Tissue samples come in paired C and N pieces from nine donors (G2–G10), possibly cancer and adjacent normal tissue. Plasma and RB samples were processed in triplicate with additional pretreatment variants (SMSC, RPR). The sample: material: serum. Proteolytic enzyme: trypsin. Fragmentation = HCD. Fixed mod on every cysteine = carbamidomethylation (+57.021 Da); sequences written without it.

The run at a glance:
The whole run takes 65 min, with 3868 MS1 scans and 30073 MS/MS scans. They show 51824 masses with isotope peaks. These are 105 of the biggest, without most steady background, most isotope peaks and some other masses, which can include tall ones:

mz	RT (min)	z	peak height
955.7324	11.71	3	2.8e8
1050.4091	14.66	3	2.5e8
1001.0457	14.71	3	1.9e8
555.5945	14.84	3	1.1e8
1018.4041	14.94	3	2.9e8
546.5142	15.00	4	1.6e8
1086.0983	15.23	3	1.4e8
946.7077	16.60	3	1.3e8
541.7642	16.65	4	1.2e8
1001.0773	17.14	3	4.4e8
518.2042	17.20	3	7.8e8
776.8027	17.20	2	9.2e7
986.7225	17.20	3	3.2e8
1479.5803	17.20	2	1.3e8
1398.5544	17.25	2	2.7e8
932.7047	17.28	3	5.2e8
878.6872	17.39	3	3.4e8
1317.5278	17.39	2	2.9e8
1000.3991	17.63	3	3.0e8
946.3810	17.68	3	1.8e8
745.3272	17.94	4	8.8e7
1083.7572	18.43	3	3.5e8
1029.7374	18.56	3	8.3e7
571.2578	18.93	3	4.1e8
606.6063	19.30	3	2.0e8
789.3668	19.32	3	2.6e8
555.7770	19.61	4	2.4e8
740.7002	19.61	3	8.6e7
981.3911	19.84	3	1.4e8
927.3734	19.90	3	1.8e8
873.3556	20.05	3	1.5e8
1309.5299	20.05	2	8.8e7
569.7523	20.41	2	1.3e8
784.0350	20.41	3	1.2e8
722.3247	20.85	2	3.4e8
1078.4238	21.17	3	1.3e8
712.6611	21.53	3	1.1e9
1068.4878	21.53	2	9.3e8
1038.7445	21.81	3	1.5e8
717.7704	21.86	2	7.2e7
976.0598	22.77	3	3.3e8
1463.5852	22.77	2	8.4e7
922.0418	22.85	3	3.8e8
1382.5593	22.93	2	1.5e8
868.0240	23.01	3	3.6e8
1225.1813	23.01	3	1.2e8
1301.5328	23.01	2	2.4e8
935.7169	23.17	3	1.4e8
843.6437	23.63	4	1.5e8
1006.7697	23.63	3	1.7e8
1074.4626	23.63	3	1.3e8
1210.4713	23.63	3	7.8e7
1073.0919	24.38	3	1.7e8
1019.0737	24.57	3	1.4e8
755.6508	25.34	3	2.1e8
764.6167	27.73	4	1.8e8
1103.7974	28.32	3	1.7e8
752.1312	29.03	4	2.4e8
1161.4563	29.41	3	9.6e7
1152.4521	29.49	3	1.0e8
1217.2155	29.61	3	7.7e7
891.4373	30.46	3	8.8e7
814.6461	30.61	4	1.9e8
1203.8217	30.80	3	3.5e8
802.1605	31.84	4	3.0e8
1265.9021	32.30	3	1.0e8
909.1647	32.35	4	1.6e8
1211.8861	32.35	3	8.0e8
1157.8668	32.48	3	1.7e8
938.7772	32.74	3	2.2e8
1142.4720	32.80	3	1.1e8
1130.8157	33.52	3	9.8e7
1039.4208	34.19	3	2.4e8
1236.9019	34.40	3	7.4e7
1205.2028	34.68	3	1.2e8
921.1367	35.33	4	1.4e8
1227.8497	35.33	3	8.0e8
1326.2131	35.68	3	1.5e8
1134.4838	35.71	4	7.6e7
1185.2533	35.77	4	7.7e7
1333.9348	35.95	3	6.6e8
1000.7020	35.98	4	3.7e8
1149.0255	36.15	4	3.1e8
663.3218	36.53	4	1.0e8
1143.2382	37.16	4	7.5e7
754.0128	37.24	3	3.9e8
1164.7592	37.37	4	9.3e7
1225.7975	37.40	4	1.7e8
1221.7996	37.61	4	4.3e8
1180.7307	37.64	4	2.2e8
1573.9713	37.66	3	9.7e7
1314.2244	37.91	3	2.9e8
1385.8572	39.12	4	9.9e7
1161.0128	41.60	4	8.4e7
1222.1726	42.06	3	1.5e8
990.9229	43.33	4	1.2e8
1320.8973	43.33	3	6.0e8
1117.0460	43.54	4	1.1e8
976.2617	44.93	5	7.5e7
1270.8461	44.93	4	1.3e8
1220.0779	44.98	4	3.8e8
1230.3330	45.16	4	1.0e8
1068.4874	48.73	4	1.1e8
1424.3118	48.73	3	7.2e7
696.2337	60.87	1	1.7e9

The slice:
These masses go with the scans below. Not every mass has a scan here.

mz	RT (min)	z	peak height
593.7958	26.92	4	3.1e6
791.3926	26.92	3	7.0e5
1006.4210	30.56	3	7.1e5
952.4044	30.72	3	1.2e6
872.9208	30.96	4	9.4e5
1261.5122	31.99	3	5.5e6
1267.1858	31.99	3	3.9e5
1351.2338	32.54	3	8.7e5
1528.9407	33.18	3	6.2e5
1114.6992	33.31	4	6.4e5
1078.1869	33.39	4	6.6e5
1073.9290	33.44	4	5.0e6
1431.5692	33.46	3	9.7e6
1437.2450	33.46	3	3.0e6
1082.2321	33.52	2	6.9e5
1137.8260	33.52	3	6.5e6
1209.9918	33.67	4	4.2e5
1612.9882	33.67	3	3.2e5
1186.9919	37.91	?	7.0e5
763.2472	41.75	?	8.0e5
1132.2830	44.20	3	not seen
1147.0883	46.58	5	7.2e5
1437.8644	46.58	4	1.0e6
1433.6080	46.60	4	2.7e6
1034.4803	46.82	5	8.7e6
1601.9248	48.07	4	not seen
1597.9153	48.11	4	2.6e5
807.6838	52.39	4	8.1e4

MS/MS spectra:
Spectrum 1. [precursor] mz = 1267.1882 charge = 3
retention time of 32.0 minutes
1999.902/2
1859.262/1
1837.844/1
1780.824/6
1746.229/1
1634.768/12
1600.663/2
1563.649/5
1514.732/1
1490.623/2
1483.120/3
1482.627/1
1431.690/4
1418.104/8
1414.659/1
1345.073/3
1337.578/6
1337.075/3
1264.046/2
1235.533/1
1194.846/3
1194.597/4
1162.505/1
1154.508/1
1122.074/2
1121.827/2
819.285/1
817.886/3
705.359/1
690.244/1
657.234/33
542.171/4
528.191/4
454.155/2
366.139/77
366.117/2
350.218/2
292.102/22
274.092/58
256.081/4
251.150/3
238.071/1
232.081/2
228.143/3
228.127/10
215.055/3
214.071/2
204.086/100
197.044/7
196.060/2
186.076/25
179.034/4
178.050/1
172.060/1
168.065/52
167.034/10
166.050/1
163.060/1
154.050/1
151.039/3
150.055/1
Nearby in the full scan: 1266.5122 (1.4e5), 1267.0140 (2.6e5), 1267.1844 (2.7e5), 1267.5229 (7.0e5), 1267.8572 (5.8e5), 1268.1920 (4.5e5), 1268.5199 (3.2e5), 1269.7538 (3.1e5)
Peptide candidates: not identified

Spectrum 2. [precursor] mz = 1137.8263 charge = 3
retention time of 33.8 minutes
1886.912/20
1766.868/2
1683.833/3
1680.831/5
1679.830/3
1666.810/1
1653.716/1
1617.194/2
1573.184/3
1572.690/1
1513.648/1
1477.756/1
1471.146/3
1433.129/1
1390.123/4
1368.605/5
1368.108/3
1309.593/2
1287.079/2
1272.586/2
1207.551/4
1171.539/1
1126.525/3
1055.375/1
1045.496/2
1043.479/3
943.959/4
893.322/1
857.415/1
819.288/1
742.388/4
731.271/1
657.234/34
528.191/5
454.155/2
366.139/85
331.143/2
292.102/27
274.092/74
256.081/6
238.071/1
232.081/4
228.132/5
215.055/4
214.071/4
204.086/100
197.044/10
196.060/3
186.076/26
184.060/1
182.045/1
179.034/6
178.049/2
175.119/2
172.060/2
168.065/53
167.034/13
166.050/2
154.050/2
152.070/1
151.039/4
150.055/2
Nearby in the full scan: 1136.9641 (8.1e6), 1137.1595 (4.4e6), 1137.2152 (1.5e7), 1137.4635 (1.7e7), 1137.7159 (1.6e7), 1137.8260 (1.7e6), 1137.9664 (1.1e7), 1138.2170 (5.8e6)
Peptide candidates:
1. LANLTQGEDQYYLR, glycosylated (about 1728 Da of glycan, composition uncertain), probability 90%
Ion assignments: 175.119 is y1, 742.388 is y5, 857.415 is y6, 1043.479 is y8, 1171.539 is y9, 1272.586 is y10, 168.065 is HexNAc-2H2O oxonium, 186.076 is HexNAc-H2O oxonium, 204.086 is HexNAc oxonium, 366.139 is HexHexNAc oxonium, 528.191 is Hex2HexNAc oxonium, 943.959 is Y1(2+), 1045.496 is Y2(2+), 1126.525 is Y3(2+), 1207.551 is Y4(2+), 1683.833 is Y0, 1886.912 is Y1, 228.132 is internal NL

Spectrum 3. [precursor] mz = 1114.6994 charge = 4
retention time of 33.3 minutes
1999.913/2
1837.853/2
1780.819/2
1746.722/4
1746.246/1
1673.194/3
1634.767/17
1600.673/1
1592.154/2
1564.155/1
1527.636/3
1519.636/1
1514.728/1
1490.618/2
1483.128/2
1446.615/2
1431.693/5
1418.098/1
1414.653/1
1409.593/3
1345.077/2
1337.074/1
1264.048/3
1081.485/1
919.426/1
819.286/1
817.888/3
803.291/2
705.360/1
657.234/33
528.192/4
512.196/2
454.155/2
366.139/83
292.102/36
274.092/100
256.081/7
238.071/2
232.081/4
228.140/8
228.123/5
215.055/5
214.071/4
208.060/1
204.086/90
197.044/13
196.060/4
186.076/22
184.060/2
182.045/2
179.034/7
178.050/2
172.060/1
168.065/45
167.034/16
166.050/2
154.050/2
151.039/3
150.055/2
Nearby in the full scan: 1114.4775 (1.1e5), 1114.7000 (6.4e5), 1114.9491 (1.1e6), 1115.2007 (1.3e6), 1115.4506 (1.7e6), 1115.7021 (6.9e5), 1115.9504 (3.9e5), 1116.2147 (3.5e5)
Peptide candidates: unassigned

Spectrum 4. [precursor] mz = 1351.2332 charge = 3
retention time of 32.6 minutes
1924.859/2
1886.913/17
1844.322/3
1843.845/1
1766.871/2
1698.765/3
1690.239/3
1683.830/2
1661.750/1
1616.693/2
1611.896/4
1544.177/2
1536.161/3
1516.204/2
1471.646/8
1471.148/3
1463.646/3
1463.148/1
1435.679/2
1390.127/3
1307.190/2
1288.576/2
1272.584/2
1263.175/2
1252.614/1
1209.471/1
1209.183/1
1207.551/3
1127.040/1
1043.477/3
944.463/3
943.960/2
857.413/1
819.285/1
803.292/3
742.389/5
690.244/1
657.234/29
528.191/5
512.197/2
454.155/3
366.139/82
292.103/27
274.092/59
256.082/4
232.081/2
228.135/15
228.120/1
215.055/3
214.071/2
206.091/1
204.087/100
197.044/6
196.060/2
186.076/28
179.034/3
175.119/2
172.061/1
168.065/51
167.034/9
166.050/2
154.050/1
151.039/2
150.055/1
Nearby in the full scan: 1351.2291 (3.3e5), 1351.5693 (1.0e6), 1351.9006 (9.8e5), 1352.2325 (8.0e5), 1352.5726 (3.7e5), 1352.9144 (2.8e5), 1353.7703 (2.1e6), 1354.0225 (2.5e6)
Peptide candidates:
1. LANLTQGEDQYYLR with an N-glycan of about 2368 Da, composition not settled, probability 90%
Ion assignments: 175.119 is y1, 742.389 is y5, 857.413 is y6, 1043.477 is y8, 1272.584 is y10, 168.065 is HexNAc-2H2O oxonium, 186.076 is HexNAc-H2O oxonium, 204.087 is HexNAc oxonium, 274.092 is NeuAc-H2O oxonium, 292.103 is NeuAc oxonium, 366.139 is HexHexNAc oxonium, 512.197 is HexHexNAcFuc oxonium, 528.191 is Hex2HexNAc oxonium, 657.234 is HexHexNAcNeuAc oxonium, 943.960 is Y1(2+), 1207.551 is Y4(2+), 1288.576 is Y5(2+), 1683.830 is Y0, 1886.913 is Y1, 228.135 is internal NL, 944.463 is Y1(2+) iso1

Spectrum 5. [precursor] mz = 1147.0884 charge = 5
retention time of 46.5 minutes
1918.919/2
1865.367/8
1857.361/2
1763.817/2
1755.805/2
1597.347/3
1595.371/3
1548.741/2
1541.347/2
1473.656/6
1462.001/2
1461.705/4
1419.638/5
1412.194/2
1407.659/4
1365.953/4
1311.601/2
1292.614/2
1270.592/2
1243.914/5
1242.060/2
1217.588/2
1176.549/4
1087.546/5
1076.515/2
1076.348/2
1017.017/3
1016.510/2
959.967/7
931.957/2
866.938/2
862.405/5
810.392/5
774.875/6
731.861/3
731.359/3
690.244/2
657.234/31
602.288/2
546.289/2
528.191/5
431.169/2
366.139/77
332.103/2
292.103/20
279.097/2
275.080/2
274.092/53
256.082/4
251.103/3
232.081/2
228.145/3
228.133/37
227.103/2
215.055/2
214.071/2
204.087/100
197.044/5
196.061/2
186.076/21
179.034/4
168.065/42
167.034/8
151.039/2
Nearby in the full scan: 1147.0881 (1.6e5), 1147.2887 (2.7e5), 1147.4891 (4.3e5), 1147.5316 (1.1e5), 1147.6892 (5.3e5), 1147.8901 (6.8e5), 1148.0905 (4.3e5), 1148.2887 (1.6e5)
Peptide candidates:
1. NCGVNCSGDVFTALIGEIASPNYPKPYPENSR carrying about 2205 Da of N-glycan of unsettled composition, probability 90%
Ion assignments: 602.288 is y5, 862.405 is y7, 1087.546 is y9, 1461.705 is y12, 731.359 is y12(2+), 1548.741 is y13, 774.875 is y13(2+), 810.392 is y14(2+), 866.938 is y15(2+), 1918.919 is y17, 959.967 is y17(2+), 1016.510 is y18(2+), 275.080 is b2, 332.103 is b3, 431.169 is b4, 168.065 is HexNAc-2H2O oxonium, 186.076 is HexNAc-H2O oxonium, 204.087 is HexNAc oxonium, 274.092 is NeuAc-H2O oxonium, 292.103 is NeuAc oxonium, 366.139 is HexHexNAc oxonium, 528.191 is Hex2HexNAc oxonium, 657.234 is HexHexNAcNeuAc oxonium, 1243.914 is Y1(3+), 1311.601 is Y2(3+), 1419.638 is Y4(3+), 1473.656 is Y5(3+), 1763.817 is Y0(2+), 1865.367 is Y1(2+), 227.103 is internal PE, 731.861 is y12(2+) iso1, 1017.017 is y18(2+) iso1

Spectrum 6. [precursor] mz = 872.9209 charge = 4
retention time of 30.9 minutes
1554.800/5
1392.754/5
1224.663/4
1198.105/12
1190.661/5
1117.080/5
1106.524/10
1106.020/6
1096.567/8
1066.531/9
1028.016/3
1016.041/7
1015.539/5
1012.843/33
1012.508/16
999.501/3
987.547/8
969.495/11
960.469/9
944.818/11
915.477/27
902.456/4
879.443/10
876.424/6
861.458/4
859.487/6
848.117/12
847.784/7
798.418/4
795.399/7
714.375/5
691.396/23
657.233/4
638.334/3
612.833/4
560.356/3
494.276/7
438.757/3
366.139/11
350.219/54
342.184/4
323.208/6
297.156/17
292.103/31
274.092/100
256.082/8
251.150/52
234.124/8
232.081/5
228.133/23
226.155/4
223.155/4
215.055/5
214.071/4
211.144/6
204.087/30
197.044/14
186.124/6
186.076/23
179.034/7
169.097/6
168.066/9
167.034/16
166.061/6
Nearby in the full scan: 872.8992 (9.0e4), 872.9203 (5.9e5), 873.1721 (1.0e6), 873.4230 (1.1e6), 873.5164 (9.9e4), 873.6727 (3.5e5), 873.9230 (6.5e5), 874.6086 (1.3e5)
Peptide candidates: no confident match

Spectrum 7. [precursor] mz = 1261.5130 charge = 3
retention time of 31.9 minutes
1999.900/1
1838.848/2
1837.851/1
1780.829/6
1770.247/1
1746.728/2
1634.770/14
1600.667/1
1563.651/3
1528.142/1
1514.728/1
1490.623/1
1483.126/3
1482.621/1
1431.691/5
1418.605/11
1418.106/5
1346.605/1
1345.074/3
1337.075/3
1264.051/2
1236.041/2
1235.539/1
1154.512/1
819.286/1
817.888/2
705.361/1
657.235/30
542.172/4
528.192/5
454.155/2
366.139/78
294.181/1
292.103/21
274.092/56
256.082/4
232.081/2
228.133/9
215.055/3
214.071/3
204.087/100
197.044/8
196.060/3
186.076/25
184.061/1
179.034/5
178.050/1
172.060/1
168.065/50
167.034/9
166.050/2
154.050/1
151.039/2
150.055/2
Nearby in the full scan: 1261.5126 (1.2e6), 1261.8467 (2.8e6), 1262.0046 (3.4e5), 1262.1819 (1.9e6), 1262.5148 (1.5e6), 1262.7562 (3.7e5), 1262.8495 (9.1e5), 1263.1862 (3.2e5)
Peptide candidates:
1. LNAENN[+2350.8304]ATFYFK, probability 90%
Ion assignments: 294.181 is y2, 705.361 is y5, 228.133 is b2, 168.065 is HexNAc-2H2O oxonium, 186.076 is HexNAc-H2O oxonium, 204.087 is HexNAc oxonium, 274.092 is NeuAc-H2O oxonium, 292.103 is NeuAc oxonium, 366.139 is HexHexNAc oxonium, 528.192 is Hex2HexNAc oxonium, 657.235 is HexHexNAcNeuAc oxonium, 817.888 is Y1(2+), 1431.691 is Y0, 1634.770 is Y1, 1780.829 is Y1+Fuc, 1837.851 is Y2, 1999.900 is Y3, 1838.848 is Y2 iso1

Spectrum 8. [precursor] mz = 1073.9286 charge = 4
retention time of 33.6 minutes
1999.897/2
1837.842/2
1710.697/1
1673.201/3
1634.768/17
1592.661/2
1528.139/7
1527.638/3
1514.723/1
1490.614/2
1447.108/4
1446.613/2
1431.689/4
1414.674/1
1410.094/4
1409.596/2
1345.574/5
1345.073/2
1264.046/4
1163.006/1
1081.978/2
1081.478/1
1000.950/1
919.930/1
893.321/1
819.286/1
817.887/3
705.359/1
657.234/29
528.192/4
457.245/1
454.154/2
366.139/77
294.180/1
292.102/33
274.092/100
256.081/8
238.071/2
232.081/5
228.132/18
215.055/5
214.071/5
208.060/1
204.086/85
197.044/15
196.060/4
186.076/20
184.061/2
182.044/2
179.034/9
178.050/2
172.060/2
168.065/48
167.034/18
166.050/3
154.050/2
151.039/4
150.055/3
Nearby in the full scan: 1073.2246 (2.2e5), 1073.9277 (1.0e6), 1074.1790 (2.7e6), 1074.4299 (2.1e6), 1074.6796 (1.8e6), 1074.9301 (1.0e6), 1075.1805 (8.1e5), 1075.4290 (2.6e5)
Peptide candidates:
1. LNAENN[+2861.0001]ATFYFK, probability 90%
Ion assignments: 294.180 is y2, 457.245 is y3, 705.359 is y5, 228.132 is b2, 168.065 is HexNAc-2H2O oxonium, 186.076 is HexNAc-H2O oxonium, 204.086 is HexNAc oxonium, 274.092 is NeuAc-H2O oxonium, 292.102 is NeuAc oxonium, 366.139 is HexHexNAc oxonium, 528.192 is Hex2HexNAc oxonium, 657.234 is HexHexNAcNeuAc oxonium, 817.887 is Y1(2+), 1081.478 is Y4(2+), 1431.689 is Y0, 1634.768 is Y1, 1837.842 is Y2, 1999.897 is Y3, 1081.978 is Y4(2+) iso1

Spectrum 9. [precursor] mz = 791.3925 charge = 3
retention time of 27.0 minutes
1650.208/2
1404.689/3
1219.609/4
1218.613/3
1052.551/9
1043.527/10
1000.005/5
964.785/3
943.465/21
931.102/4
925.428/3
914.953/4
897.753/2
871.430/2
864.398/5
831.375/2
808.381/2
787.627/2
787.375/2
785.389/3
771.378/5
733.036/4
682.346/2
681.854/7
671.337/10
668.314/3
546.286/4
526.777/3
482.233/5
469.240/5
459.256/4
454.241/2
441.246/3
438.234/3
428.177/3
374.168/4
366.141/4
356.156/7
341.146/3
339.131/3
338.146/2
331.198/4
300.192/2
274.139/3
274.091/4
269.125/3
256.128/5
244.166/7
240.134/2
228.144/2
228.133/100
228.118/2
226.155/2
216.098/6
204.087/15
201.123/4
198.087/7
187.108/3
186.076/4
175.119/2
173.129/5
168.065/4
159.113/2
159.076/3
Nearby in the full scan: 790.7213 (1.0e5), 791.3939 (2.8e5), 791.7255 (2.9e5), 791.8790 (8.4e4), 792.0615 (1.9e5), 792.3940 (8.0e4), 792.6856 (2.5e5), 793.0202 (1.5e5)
Peptide candidates:
1. ASQSIGSSLHWYQQKPDQSPK, probability 99%
Ion assignments: 244.166 is y2, 331.198 is y3, 459.256 is y4, 671.337 is y6, 1218.613 is y10, 1404.689 is y11, 771.378 is y12(2+), 871.430 is y14(2+), 914.953 is y15(2+), 943.465 is y16(2+), 1000.005 is y17(2+), 1043.527 is y18(2+), 159.076 is b2, 374.168 is b4, 787.375 is b14(2+), 226.155 is y2-H2O, 441.246 is y4-H2O, 269.125 is b3-H2O, 356.156 is b4-H2O, 469.240 is b5-H2O, 785.389 is p-H2O(3+), 341.146 is internal PDQ, 428.177 is internal PDQS, 1219.609 is y10 iso1

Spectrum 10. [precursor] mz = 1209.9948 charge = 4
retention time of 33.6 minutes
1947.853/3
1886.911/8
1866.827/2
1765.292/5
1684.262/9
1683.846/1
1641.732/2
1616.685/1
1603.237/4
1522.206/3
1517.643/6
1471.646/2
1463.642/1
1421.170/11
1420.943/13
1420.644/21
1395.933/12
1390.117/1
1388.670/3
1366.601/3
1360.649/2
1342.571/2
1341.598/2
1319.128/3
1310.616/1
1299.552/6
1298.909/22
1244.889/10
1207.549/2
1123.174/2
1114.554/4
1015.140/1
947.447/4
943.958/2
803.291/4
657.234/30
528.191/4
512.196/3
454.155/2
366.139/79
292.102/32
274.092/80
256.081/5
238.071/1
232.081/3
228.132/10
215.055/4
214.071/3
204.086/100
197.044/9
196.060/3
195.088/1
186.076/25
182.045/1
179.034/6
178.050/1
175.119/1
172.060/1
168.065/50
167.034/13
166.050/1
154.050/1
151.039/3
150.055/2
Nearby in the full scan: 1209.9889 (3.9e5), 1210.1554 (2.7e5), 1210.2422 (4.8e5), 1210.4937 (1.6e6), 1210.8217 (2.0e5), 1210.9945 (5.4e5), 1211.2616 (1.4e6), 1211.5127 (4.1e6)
Peptide candidates: no reliable match

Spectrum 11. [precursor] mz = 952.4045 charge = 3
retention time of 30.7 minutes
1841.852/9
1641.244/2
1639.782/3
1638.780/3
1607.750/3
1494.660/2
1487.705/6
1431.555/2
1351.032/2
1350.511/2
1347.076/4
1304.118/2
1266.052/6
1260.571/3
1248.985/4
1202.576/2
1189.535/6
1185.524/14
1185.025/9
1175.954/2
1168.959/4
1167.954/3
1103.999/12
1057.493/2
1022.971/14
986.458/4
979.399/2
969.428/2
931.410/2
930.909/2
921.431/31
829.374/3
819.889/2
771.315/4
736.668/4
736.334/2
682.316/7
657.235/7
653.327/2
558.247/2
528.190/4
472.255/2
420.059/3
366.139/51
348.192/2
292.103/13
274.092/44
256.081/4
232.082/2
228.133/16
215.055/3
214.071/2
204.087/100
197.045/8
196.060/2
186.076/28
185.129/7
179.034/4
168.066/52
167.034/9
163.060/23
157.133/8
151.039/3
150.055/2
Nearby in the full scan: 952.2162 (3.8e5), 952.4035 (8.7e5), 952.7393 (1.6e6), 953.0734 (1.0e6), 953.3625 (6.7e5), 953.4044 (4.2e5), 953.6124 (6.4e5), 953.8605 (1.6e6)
Peptide candidates:
1. ALYSFAPISMHCNK, glycosylated (about 1216 Da of glycan, composition uncertain), probability 90%
Ion assignments: 558.247 is y4, 986.458 is y8, 1057.493 is y9, 185.129 is b2, 348.192 is b3, 653.327 is b6, 969.428 is y8-NH3, 157.133 is a2, 168.066 is HexNAc-2H2O oxonium, 186.076 is HexNAc-H2O oxonium, 204.087 is HexNAc oxonium, 366.139 is HexHexNAc oxonium, 528.190 is Hex2HexNAc oxonium, 682.316 is Y2(3+), 736.334 is Y3(3+), 819.889 is Y0(2+), 921.431 is Y1(2+), 1022.971 is Y2(2+), 1103.999 is Y3(2+), 1185.025 is Y4(2+), 1266.052 is Y5(2+), 1638.780 is Y0, 1841.852 is Y1, 736.668 is Y3(3+) iso1, 1185.524 is Y4(2+) iso1, 1639.782 is Y0 iso1

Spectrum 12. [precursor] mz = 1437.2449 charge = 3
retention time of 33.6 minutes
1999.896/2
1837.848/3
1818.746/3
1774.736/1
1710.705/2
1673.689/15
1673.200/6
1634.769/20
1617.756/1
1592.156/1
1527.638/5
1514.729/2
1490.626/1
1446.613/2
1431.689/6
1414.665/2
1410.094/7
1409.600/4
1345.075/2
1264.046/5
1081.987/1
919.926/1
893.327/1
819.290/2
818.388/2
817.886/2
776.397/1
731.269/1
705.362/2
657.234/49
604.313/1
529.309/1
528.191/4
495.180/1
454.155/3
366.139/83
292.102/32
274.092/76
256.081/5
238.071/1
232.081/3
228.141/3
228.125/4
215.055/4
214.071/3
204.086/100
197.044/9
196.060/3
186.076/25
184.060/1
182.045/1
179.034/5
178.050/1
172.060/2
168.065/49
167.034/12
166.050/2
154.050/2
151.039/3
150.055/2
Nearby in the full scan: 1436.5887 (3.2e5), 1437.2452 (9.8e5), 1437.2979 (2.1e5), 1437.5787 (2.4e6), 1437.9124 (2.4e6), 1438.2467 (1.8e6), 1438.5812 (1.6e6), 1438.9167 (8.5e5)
Peptide candidates:
1. LNAENNATFYFK with an N-glycan of about 2878 Da, composition not settled, probability 90%
Ion assignments: 604.313 is y4, 705.362 is y5, 776.397 is y6, 168.065 is HexNAc-2H2O oxonium, 186.076 is HexNAc-H2O oxonium, 204.086 is HexNAc oxonium, 274.092 is NeuAc-H2O oxonium, 292.102 is NeuAc oxonium, 366.139 is HexHexNAc oxonium, 528.191 is Hex2HexNAc oxonium, 657.234 is HexHexNAcNeuAc oxonium, 817.886 is Y1(2+), 1431.689 is Y0, 1634.769 is Y1, 1837.848 is Y2, 1999.896 is Y3, 818.388 is Y1(2+) iso1

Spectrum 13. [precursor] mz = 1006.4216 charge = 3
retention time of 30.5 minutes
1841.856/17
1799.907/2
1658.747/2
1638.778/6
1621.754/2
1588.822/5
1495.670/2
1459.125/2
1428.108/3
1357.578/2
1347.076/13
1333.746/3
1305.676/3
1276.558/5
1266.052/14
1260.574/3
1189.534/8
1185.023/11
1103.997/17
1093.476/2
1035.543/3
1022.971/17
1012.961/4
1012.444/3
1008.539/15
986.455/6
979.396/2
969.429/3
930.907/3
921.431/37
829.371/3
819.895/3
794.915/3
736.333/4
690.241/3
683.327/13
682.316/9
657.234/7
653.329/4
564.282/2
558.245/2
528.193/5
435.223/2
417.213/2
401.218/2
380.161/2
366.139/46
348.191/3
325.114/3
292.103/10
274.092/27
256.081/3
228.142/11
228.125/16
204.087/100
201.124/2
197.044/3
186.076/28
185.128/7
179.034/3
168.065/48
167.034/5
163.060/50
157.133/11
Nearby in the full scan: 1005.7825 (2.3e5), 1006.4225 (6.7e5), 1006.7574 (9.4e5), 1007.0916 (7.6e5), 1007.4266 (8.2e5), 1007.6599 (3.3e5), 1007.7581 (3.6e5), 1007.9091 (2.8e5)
Peptide candidates:
1. ALYSFAPISMHCNK, glycosylated (about 1378 Da of glycan, composition uncertain), probability 90%
Ion assignments: 558.245 is y4, 986.455 is y8, 185.128 is b2, 348.191 is b3, 435.223 is b4, 653.329 is b6, 969.429 is y8-NH3, 417.213 is b4-H2O, 564.282 is b5-H2O, 157.133 is a2, 168.065 is HexNAc-2H2O oxonium, 186.076 is HexNAc-H2O oxonium, 204.087 is HexNAc oxonium, 366.139 is HexHexNAc oxonium, 528.193 is Hex2HexNAc oxonium, 682.316 is Y2(3+), 736.333 is Y3(3+), 819.895 is Y0(2+), 921.431 is Y1(2+), 1022.971 is Y2(2+), 1103.997 is Y3(2+), 1185.023 is Y4(2+), 1266.052 is Y5(2+), 1638.778 is Y0, 1841.856 is Y1, 201.124 is internal IS

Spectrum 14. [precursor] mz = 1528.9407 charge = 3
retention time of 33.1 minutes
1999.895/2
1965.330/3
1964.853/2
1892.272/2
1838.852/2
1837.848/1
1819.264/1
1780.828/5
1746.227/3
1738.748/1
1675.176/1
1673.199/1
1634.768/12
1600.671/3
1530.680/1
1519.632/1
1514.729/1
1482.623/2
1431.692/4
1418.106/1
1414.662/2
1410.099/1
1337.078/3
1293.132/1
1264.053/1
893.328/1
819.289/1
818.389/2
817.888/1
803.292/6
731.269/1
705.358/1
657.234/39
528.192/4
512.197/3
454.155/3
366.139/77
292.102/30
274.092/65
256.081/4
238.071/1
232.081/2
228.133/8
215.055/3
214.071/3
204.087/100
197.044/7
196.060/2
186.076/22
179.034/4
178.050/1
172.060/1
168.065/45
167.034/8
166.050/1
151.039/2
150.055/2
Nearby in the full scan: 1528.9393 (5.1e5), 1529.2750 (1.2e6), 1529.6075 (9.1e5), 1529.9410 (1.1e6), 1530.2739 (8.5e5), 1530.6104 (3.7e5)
Peptide candidates: no confident match

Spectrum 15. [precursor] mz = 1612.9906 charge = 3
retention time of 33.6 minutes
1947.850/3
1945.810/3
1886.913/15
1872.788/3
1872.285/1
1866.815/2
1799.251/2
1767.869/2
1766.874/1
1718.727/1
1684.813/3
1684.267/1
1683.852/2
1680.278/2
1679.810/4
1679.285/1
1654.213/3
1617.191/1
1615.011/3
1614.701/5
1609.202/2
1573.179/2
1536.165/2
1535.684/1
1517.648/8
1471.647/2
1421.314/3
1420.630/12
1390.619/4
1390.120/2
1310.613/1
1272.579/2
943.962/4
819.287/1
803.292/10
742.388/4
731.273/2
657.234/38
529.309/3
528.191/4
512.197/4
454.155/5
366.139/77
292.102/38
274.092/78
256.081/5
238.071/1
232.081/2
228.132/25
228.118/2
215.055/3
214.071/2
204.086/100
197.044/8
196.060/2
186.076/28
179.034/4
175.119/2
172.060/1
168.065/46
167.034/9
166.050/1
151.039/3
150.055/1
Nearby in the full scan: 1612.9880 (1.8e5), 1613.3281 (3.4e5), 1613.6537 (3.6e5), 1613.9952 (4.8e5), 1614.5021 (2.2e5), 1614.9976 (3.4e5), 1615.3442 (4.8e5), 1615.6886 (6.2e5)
Peptide candidates:
1. LANLTQGEDQYYLR, glycosylated (about 3153 Da of glycan, composition uncertain), probability 90%
Ion assignments: 175.119 is y1, 742.388 is y5, 1272.579 is y10, 168.065 is HexNAc-2H2O oxonium, 186.076 is HexNAc-H2O oxonium, 204.086 is HexNAc oxonium, 274.092 is NeuAc-H2O oxonium, 292.102 is NeuAc oxonium, 366.139 is HexHexNAc oxonium, 512.197 is HexHexNAcFuc oxonium, 528.191 is Hex2HexNAc oxonium, 657.234 is HexHexNAcNeuAc oxonium, 943.962 is Y1(2+), 1683.852 is Y0, 1886.913 is Y1, 228.132 is internal NL

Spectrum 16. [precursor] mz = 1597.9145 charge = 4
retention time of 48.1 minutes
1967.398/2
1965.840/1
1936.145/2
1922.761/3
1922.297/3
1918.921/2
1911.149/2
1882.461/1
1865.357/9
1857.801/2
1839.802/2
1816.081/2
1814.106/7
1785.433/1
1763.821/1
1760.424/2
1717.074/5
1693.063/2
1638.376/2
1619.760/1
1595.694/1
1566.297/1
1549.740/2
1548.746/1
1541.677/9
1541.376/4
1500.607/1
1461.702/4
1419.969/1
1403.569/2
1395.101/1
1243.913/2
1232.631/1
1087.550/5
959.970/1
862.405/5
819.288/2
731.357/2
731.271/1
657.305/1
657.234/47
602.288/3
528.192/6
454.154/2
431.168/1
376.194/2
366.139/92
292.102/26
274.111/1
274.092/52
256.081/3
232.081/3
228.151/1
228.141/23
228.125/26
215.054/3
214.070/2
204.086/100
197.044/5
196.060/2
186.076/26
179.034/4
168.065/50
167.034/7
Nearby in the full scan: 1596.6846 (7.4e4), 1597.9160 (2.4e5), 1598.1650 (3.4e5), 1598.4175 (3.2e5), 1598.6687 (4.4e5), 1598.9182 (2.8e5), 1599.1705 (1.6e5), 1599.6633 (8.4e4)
Peptide candidates:
1. NCGVN[+2861.0001]CSGDVFTALIGEIASPNYPKPYPENSR as its M+1 isotope, probability 90%
Ion assignments: 376.194 is y3, 602.288 is y5, 862.405 is y7, 1087.550 is y9, 1461.702 is y12, 731.357 is y12(2+), 1548.746 is y13, 1619.760 is y14, 1918.921 is y17, 959.970 is y17(2+), 1232.631 is y22(2+), 431.168 is b4, 168.065 is HexNAc-2H2O oxonium, 186.076 is HexNAc-H2O oxonium, 204.086 is HexNAc oxonium, 274.092 is NeuAc-H2O oxonium, 292.102 is NeuAc oxonium, 366.139 is HexHexNAc oxonium, 528.192 is Hex2HexNAc oxonium, 657.234 is HexHexNAcNeuAc oxonium, 1243.913 is Y1(3+), 1763.821 is Y0(2+), 1865.357 is Y1(2+), 1549.740 is y13 iso1

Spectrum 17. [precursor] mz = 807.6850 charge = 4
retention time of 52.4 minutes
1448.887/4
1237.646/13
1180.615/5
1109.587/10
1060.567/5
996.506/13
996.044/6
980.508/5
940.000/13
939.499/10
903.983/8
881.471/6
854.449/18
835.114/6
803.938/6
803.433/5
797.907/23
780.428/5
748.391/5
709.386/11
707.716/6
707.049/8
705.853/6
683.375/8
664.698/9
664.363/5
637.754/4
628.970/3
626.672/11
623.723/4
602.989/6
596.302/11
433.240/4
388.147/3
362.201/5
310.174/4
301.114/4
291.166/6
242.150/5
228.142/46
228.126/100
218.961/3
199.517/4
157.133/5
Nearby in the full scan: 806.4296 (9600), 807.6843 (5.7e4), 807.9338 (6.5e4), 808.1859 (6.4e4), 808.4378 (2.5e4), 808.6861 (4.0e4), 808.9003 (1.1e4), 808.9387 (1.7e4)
Peptide candidates:
1. NGESVKLHLETDSLALVALGALDTALYAAGSK, probability 99%
Ion assignments: 291.166 is y3, 362.201 is y4, 433.240 is y5, 596.302 is y6, 709.386 is y7, 780.428 is y8, 881.471 is y9, 996.506 is y10, 1109.587 is y11, 1180.615 is y12, 1237.646 is y13, 301.114 is b3, 388.147 is b4, 705.853 is b13(2+), 797.907 is b15(2+), 854.449 is b16(2+), 903.983 is b17(2+), 602.989 is b17(3+), 939.499 is b18(2+), 626.672 is b18(3+), 996.044 is b19(2+), 664.363 is b19(3+), 683.375 is b20(3+), 707.049 is b21(3+), 803.433 is p-NH3(4+), 242.150 is internal ALG, 664.698 is b19(3+) iso1, 940.000 is b18(2+) iso1

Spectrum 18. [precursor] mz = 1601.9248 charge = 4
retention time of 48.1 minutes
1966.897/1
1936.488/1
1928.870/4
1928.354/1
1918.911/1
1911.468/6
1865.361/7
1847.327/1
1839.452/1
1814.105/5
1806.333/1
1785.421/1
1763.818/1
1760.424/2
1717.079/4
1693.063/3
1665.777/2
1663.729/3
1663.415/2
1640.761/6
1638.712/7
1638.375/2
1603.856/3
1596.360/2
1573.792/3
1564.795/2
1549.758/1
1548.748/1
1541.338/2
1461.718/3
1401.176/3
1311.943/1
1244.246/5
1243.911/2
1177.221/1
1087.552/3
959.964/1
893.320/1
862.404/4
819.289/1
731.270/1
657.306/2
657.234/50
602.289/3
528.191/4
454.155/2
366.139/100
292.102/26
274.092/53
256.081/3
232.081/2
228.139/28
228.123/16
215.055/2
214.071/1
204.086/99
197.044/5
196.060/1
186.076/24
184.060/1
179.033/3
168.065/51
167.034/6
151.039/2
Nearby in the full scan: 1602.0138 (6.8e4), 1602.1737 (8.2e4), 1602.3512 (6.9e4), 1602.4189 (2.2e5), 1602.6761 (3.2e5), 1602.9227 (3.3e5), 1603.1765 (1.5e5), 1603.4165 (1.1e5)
Peptide candidates: none found

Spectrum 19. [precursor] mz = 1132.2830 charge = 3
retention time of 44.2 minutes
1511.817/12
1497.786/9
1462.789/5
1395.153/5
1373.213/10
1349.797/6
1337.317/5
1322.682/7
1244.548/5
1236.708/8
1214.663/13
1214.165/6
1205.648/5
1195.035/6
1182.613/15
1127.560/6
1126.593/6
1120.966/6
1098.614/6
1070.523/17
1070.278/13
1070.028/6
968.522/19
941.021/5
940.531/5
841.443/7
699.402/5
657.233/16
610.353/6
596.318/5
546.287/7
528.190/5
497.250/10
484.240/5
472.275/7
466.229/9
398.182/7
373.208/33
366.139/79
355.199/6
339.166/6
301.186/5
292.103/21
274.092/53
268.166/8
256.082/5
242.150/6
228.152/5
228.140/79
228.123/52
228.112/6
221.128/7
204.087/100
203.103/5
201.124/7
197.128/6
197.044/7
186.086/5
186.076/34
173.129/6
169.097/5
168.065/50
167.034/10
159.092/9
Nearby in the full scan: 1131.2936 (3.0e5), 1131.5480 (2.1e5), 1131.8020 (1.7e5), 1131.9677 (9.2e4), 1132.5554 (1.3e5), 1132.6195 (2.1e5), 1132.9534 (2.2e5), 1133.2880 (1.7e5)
Peptide candidates:
1. ANIGPRLTQVSVLQYGSITTIDVPWNVVPEK, probability 90%
Ion assignments: 373.208 is y3, 472.275 is y4, 968.522 is y8, 1182.613 is y10, 1497.786 is y13, 186.086 is b2, 1236.708 is b12, 1349.797 is b13, 1214.165 is b23(2+), 1511.817 is b28(2+), 355.199 is y3-H2O, 1462.789 is y26-H2O(2+), 339.166 is b4-NH3, 610.353 is b12-NH3(2+), 940.531 is b18-H2O(2+), 941.021 is b18-NH3(2+), 1098.614 is b21-NH3(2+), 1205.648 is b23-NH3(2+), 1126.593 is p-NH3(3+), 159.092 is immonium W, 1214.663 is b23(2+) iso1

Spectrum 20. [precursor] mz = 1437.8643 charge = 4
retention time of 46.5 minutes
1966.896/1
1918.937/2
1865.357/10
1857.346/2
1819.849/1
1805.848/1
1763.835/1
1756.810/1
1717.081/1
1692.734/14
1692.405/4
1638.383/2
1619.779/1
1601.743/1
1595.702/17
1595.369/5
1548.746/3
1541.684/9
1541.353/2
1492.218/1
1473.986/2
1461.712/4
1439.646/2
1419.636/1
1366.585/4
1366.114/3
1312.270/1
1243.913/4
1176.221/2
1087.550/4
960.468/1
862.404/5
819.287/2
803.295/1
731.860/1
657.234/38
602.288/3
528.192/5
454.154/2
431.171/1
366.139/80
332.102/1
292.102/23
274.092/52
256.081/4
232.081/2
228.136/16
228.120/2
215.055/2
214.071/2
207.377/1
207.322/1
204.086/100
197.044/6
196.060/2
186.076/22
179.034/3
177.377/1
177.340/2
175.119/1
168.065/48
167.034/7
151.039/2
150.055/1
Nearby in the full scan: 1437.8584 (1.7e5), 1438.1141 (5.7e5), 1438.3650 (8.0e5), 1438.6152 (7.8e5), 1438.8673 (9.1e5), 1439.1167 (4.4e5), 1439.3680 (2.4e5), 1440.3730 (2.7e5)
Peptide candidates:
1. NCGVNCSGDVFTALIGEIASPNYPKPYPENSR with an N-glycan of about 2222 Da, composition not settled, probability 90%
Ion assignments: 175.119 is y1, 602.288 is y5, 862.404 is y7, 1087.550 is y9, 1461.712 is y12, 1548.746 is y13, 1619.779 is y14, 1918.937 is y17, 332.102 is b3, 431.171 is b4, 168.065 is HexNAc-2H2O oxonium, 186.076 is HexNAc-H2O oxonium, 204.086 is HexNAc oxonium, 274.092 is NeuAc-H2O oxonium, 292.102 is NeuAc oxonium, 366.139 is HexHexNAc oxonium, 528.192 is Hex2HexNAc oxonium, 657.234 is HexHexNAcNeuAc oxonium, 1176.221 is Y0(3+), 1243.913 is Y1(3+), 1419.636 is Y4(3+), 1763.835 is Y0(2+), 1865.357 is Y1(2+), 1966.896 is Y2(2+)

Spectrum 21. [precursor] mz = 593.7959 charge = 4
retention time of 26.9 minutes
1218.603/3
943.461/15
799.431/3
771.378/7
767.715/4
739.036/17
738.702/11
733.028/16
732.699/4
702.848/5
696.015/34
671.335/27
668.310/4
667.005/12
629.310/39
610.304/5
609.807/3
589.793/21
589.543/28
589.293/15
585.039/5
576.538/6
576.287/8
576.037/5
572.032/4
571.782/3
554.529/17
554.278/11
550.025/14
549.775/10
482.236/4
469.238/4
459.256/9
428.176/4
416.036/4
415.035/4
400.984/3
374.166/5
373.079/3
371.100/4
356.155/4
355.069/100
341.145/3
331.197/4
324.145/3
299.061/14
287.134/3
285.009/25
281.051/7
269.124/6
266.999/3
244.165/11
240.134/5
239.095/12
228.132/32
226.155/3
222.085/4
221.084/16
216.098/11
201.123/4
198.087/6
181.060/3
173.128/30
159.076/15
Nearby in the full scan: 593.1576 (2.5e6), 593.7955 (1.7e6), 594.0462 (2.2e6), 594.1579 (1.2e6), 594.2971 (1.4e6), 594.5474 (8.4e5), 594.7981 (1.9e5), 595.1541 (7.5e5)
Same neutral mass as scan 9, at another charge and at about the same time. Shared peaks include that scan's b4, y2, y3, y4, y6, y10, y12(2+) and y16(2+).
Peptide candidates:
1. ASQSIGSSLHWYQQKPDQSPK, probability 99%
Ion assignments: 244.165 is y2, 331.197 is y3, 459.256 is y4, 671.335 is y6, 799.431 is y7, 1218.603 is y10, 609.807 is y10(2+), 702.848 is y11(2+), 771.378 is y12(2+), 610.304 is y15(3+), 943.461 is y16(2+), 629.310 is y16(3+), 667.005 is y17(3+), 696.015 is y18(3+), 738.702 is y19(3+), 554.278 is y19(4+), 767.715 is y20(3+), 576.037 is y20(4+), 159.076 is b2, 287.134 is b3, 374.166 is b4, 226.155 is y2-H2O, 269.124 is b3-H2O, 356.155 is b4-H2O, 469.238 is b5-H2O, 589.293 is p-H2O(4+), 589.543 is p-NH3(4+), 341.145 is internal PDQ, 428.176 is internal PDQS, 554.529 is y19(4+) iso1, 576.287 is y20(4+) iso1, 576.538 is y20(4+) iso2, 589.793 is p-NH3(4+) iso1, 739.036 is y19(3+) iso1

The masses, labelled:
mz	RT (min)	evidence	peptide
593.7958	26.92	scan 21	ASQSIGSSLHWYQQKPDQSPK
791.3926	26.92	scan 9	ASQSIGSSLHWYQQKPDQSPK
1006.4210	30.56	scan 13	ALYSFAPISMHCNK plus an N-glycan near 1378 Da; its composition is open
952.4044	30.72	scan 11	ALYSFAPISMHCNK, glycosylated (about 1216 Da of glycan, composition uncertain)
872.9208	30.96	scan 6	unknown
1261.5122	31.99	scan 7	LNAENN[+2350.8304]ATFYFK
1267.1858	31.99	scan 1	unknown
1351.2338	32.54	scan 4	LANLTQGEDQYYLR plus an N-glycan near 2368 Da; its composition is open
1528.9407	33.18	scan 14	unknown
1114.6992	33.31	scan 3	unknown
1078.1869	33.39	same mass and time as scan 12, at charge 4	LNAENNATFYFK with an N-glycan of about 2878 Da, composition not settled
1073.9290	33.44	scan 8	LNAENN[+2861.0001]ATFYFK
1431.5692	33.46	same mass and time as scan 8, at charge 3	LNAENN[+2861.0001]ATFYFK
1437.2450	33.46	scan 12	LNAENNATFYFK plus an N-glycan near 2878 Da; its composition is open
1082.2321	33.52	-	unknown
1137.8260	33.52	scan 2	LANLTQGEDQYYLR plus an N-glycan near 1728 Da; its composition is open
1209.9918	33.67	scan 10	unknown
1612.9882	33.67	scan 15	LANLTQGEDQYYLR, glycosylated (about 3153 Da of glycan, composition uncertain)
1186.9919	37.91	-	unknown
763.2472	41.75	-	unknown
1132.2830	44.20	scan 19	ANIGPRLTQVSVLQYGSITTIDVPWNVVPEK
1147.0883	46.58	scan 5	NCGVNCSGDVFTALIGEIASPNYPKPYPENSR with an N-glycan of about 2205 Da, composition not settled
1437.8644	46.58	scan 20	NCGVNCSGDVFTALIGEIASPNYPKPYPENSR, glycosylated (about 2222 Da of glycan, composition uncertain)
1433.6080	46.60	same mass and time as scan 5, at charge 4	NCGVNCSGDVFTALIGEIASPNYPKPYPENSR, glycosylated (about 2205 Da of glycan, composition uncertain)
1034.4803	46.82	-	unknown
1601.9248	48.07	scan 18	unknown
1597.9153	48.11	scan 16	NCGVN[+2861.0001]CSGDVFTALIGEIASPNYPKPYPENSR as its M+1 isotope
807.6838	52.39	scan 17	NGESVKLHLETDSLALVALGALDTALYAAGSK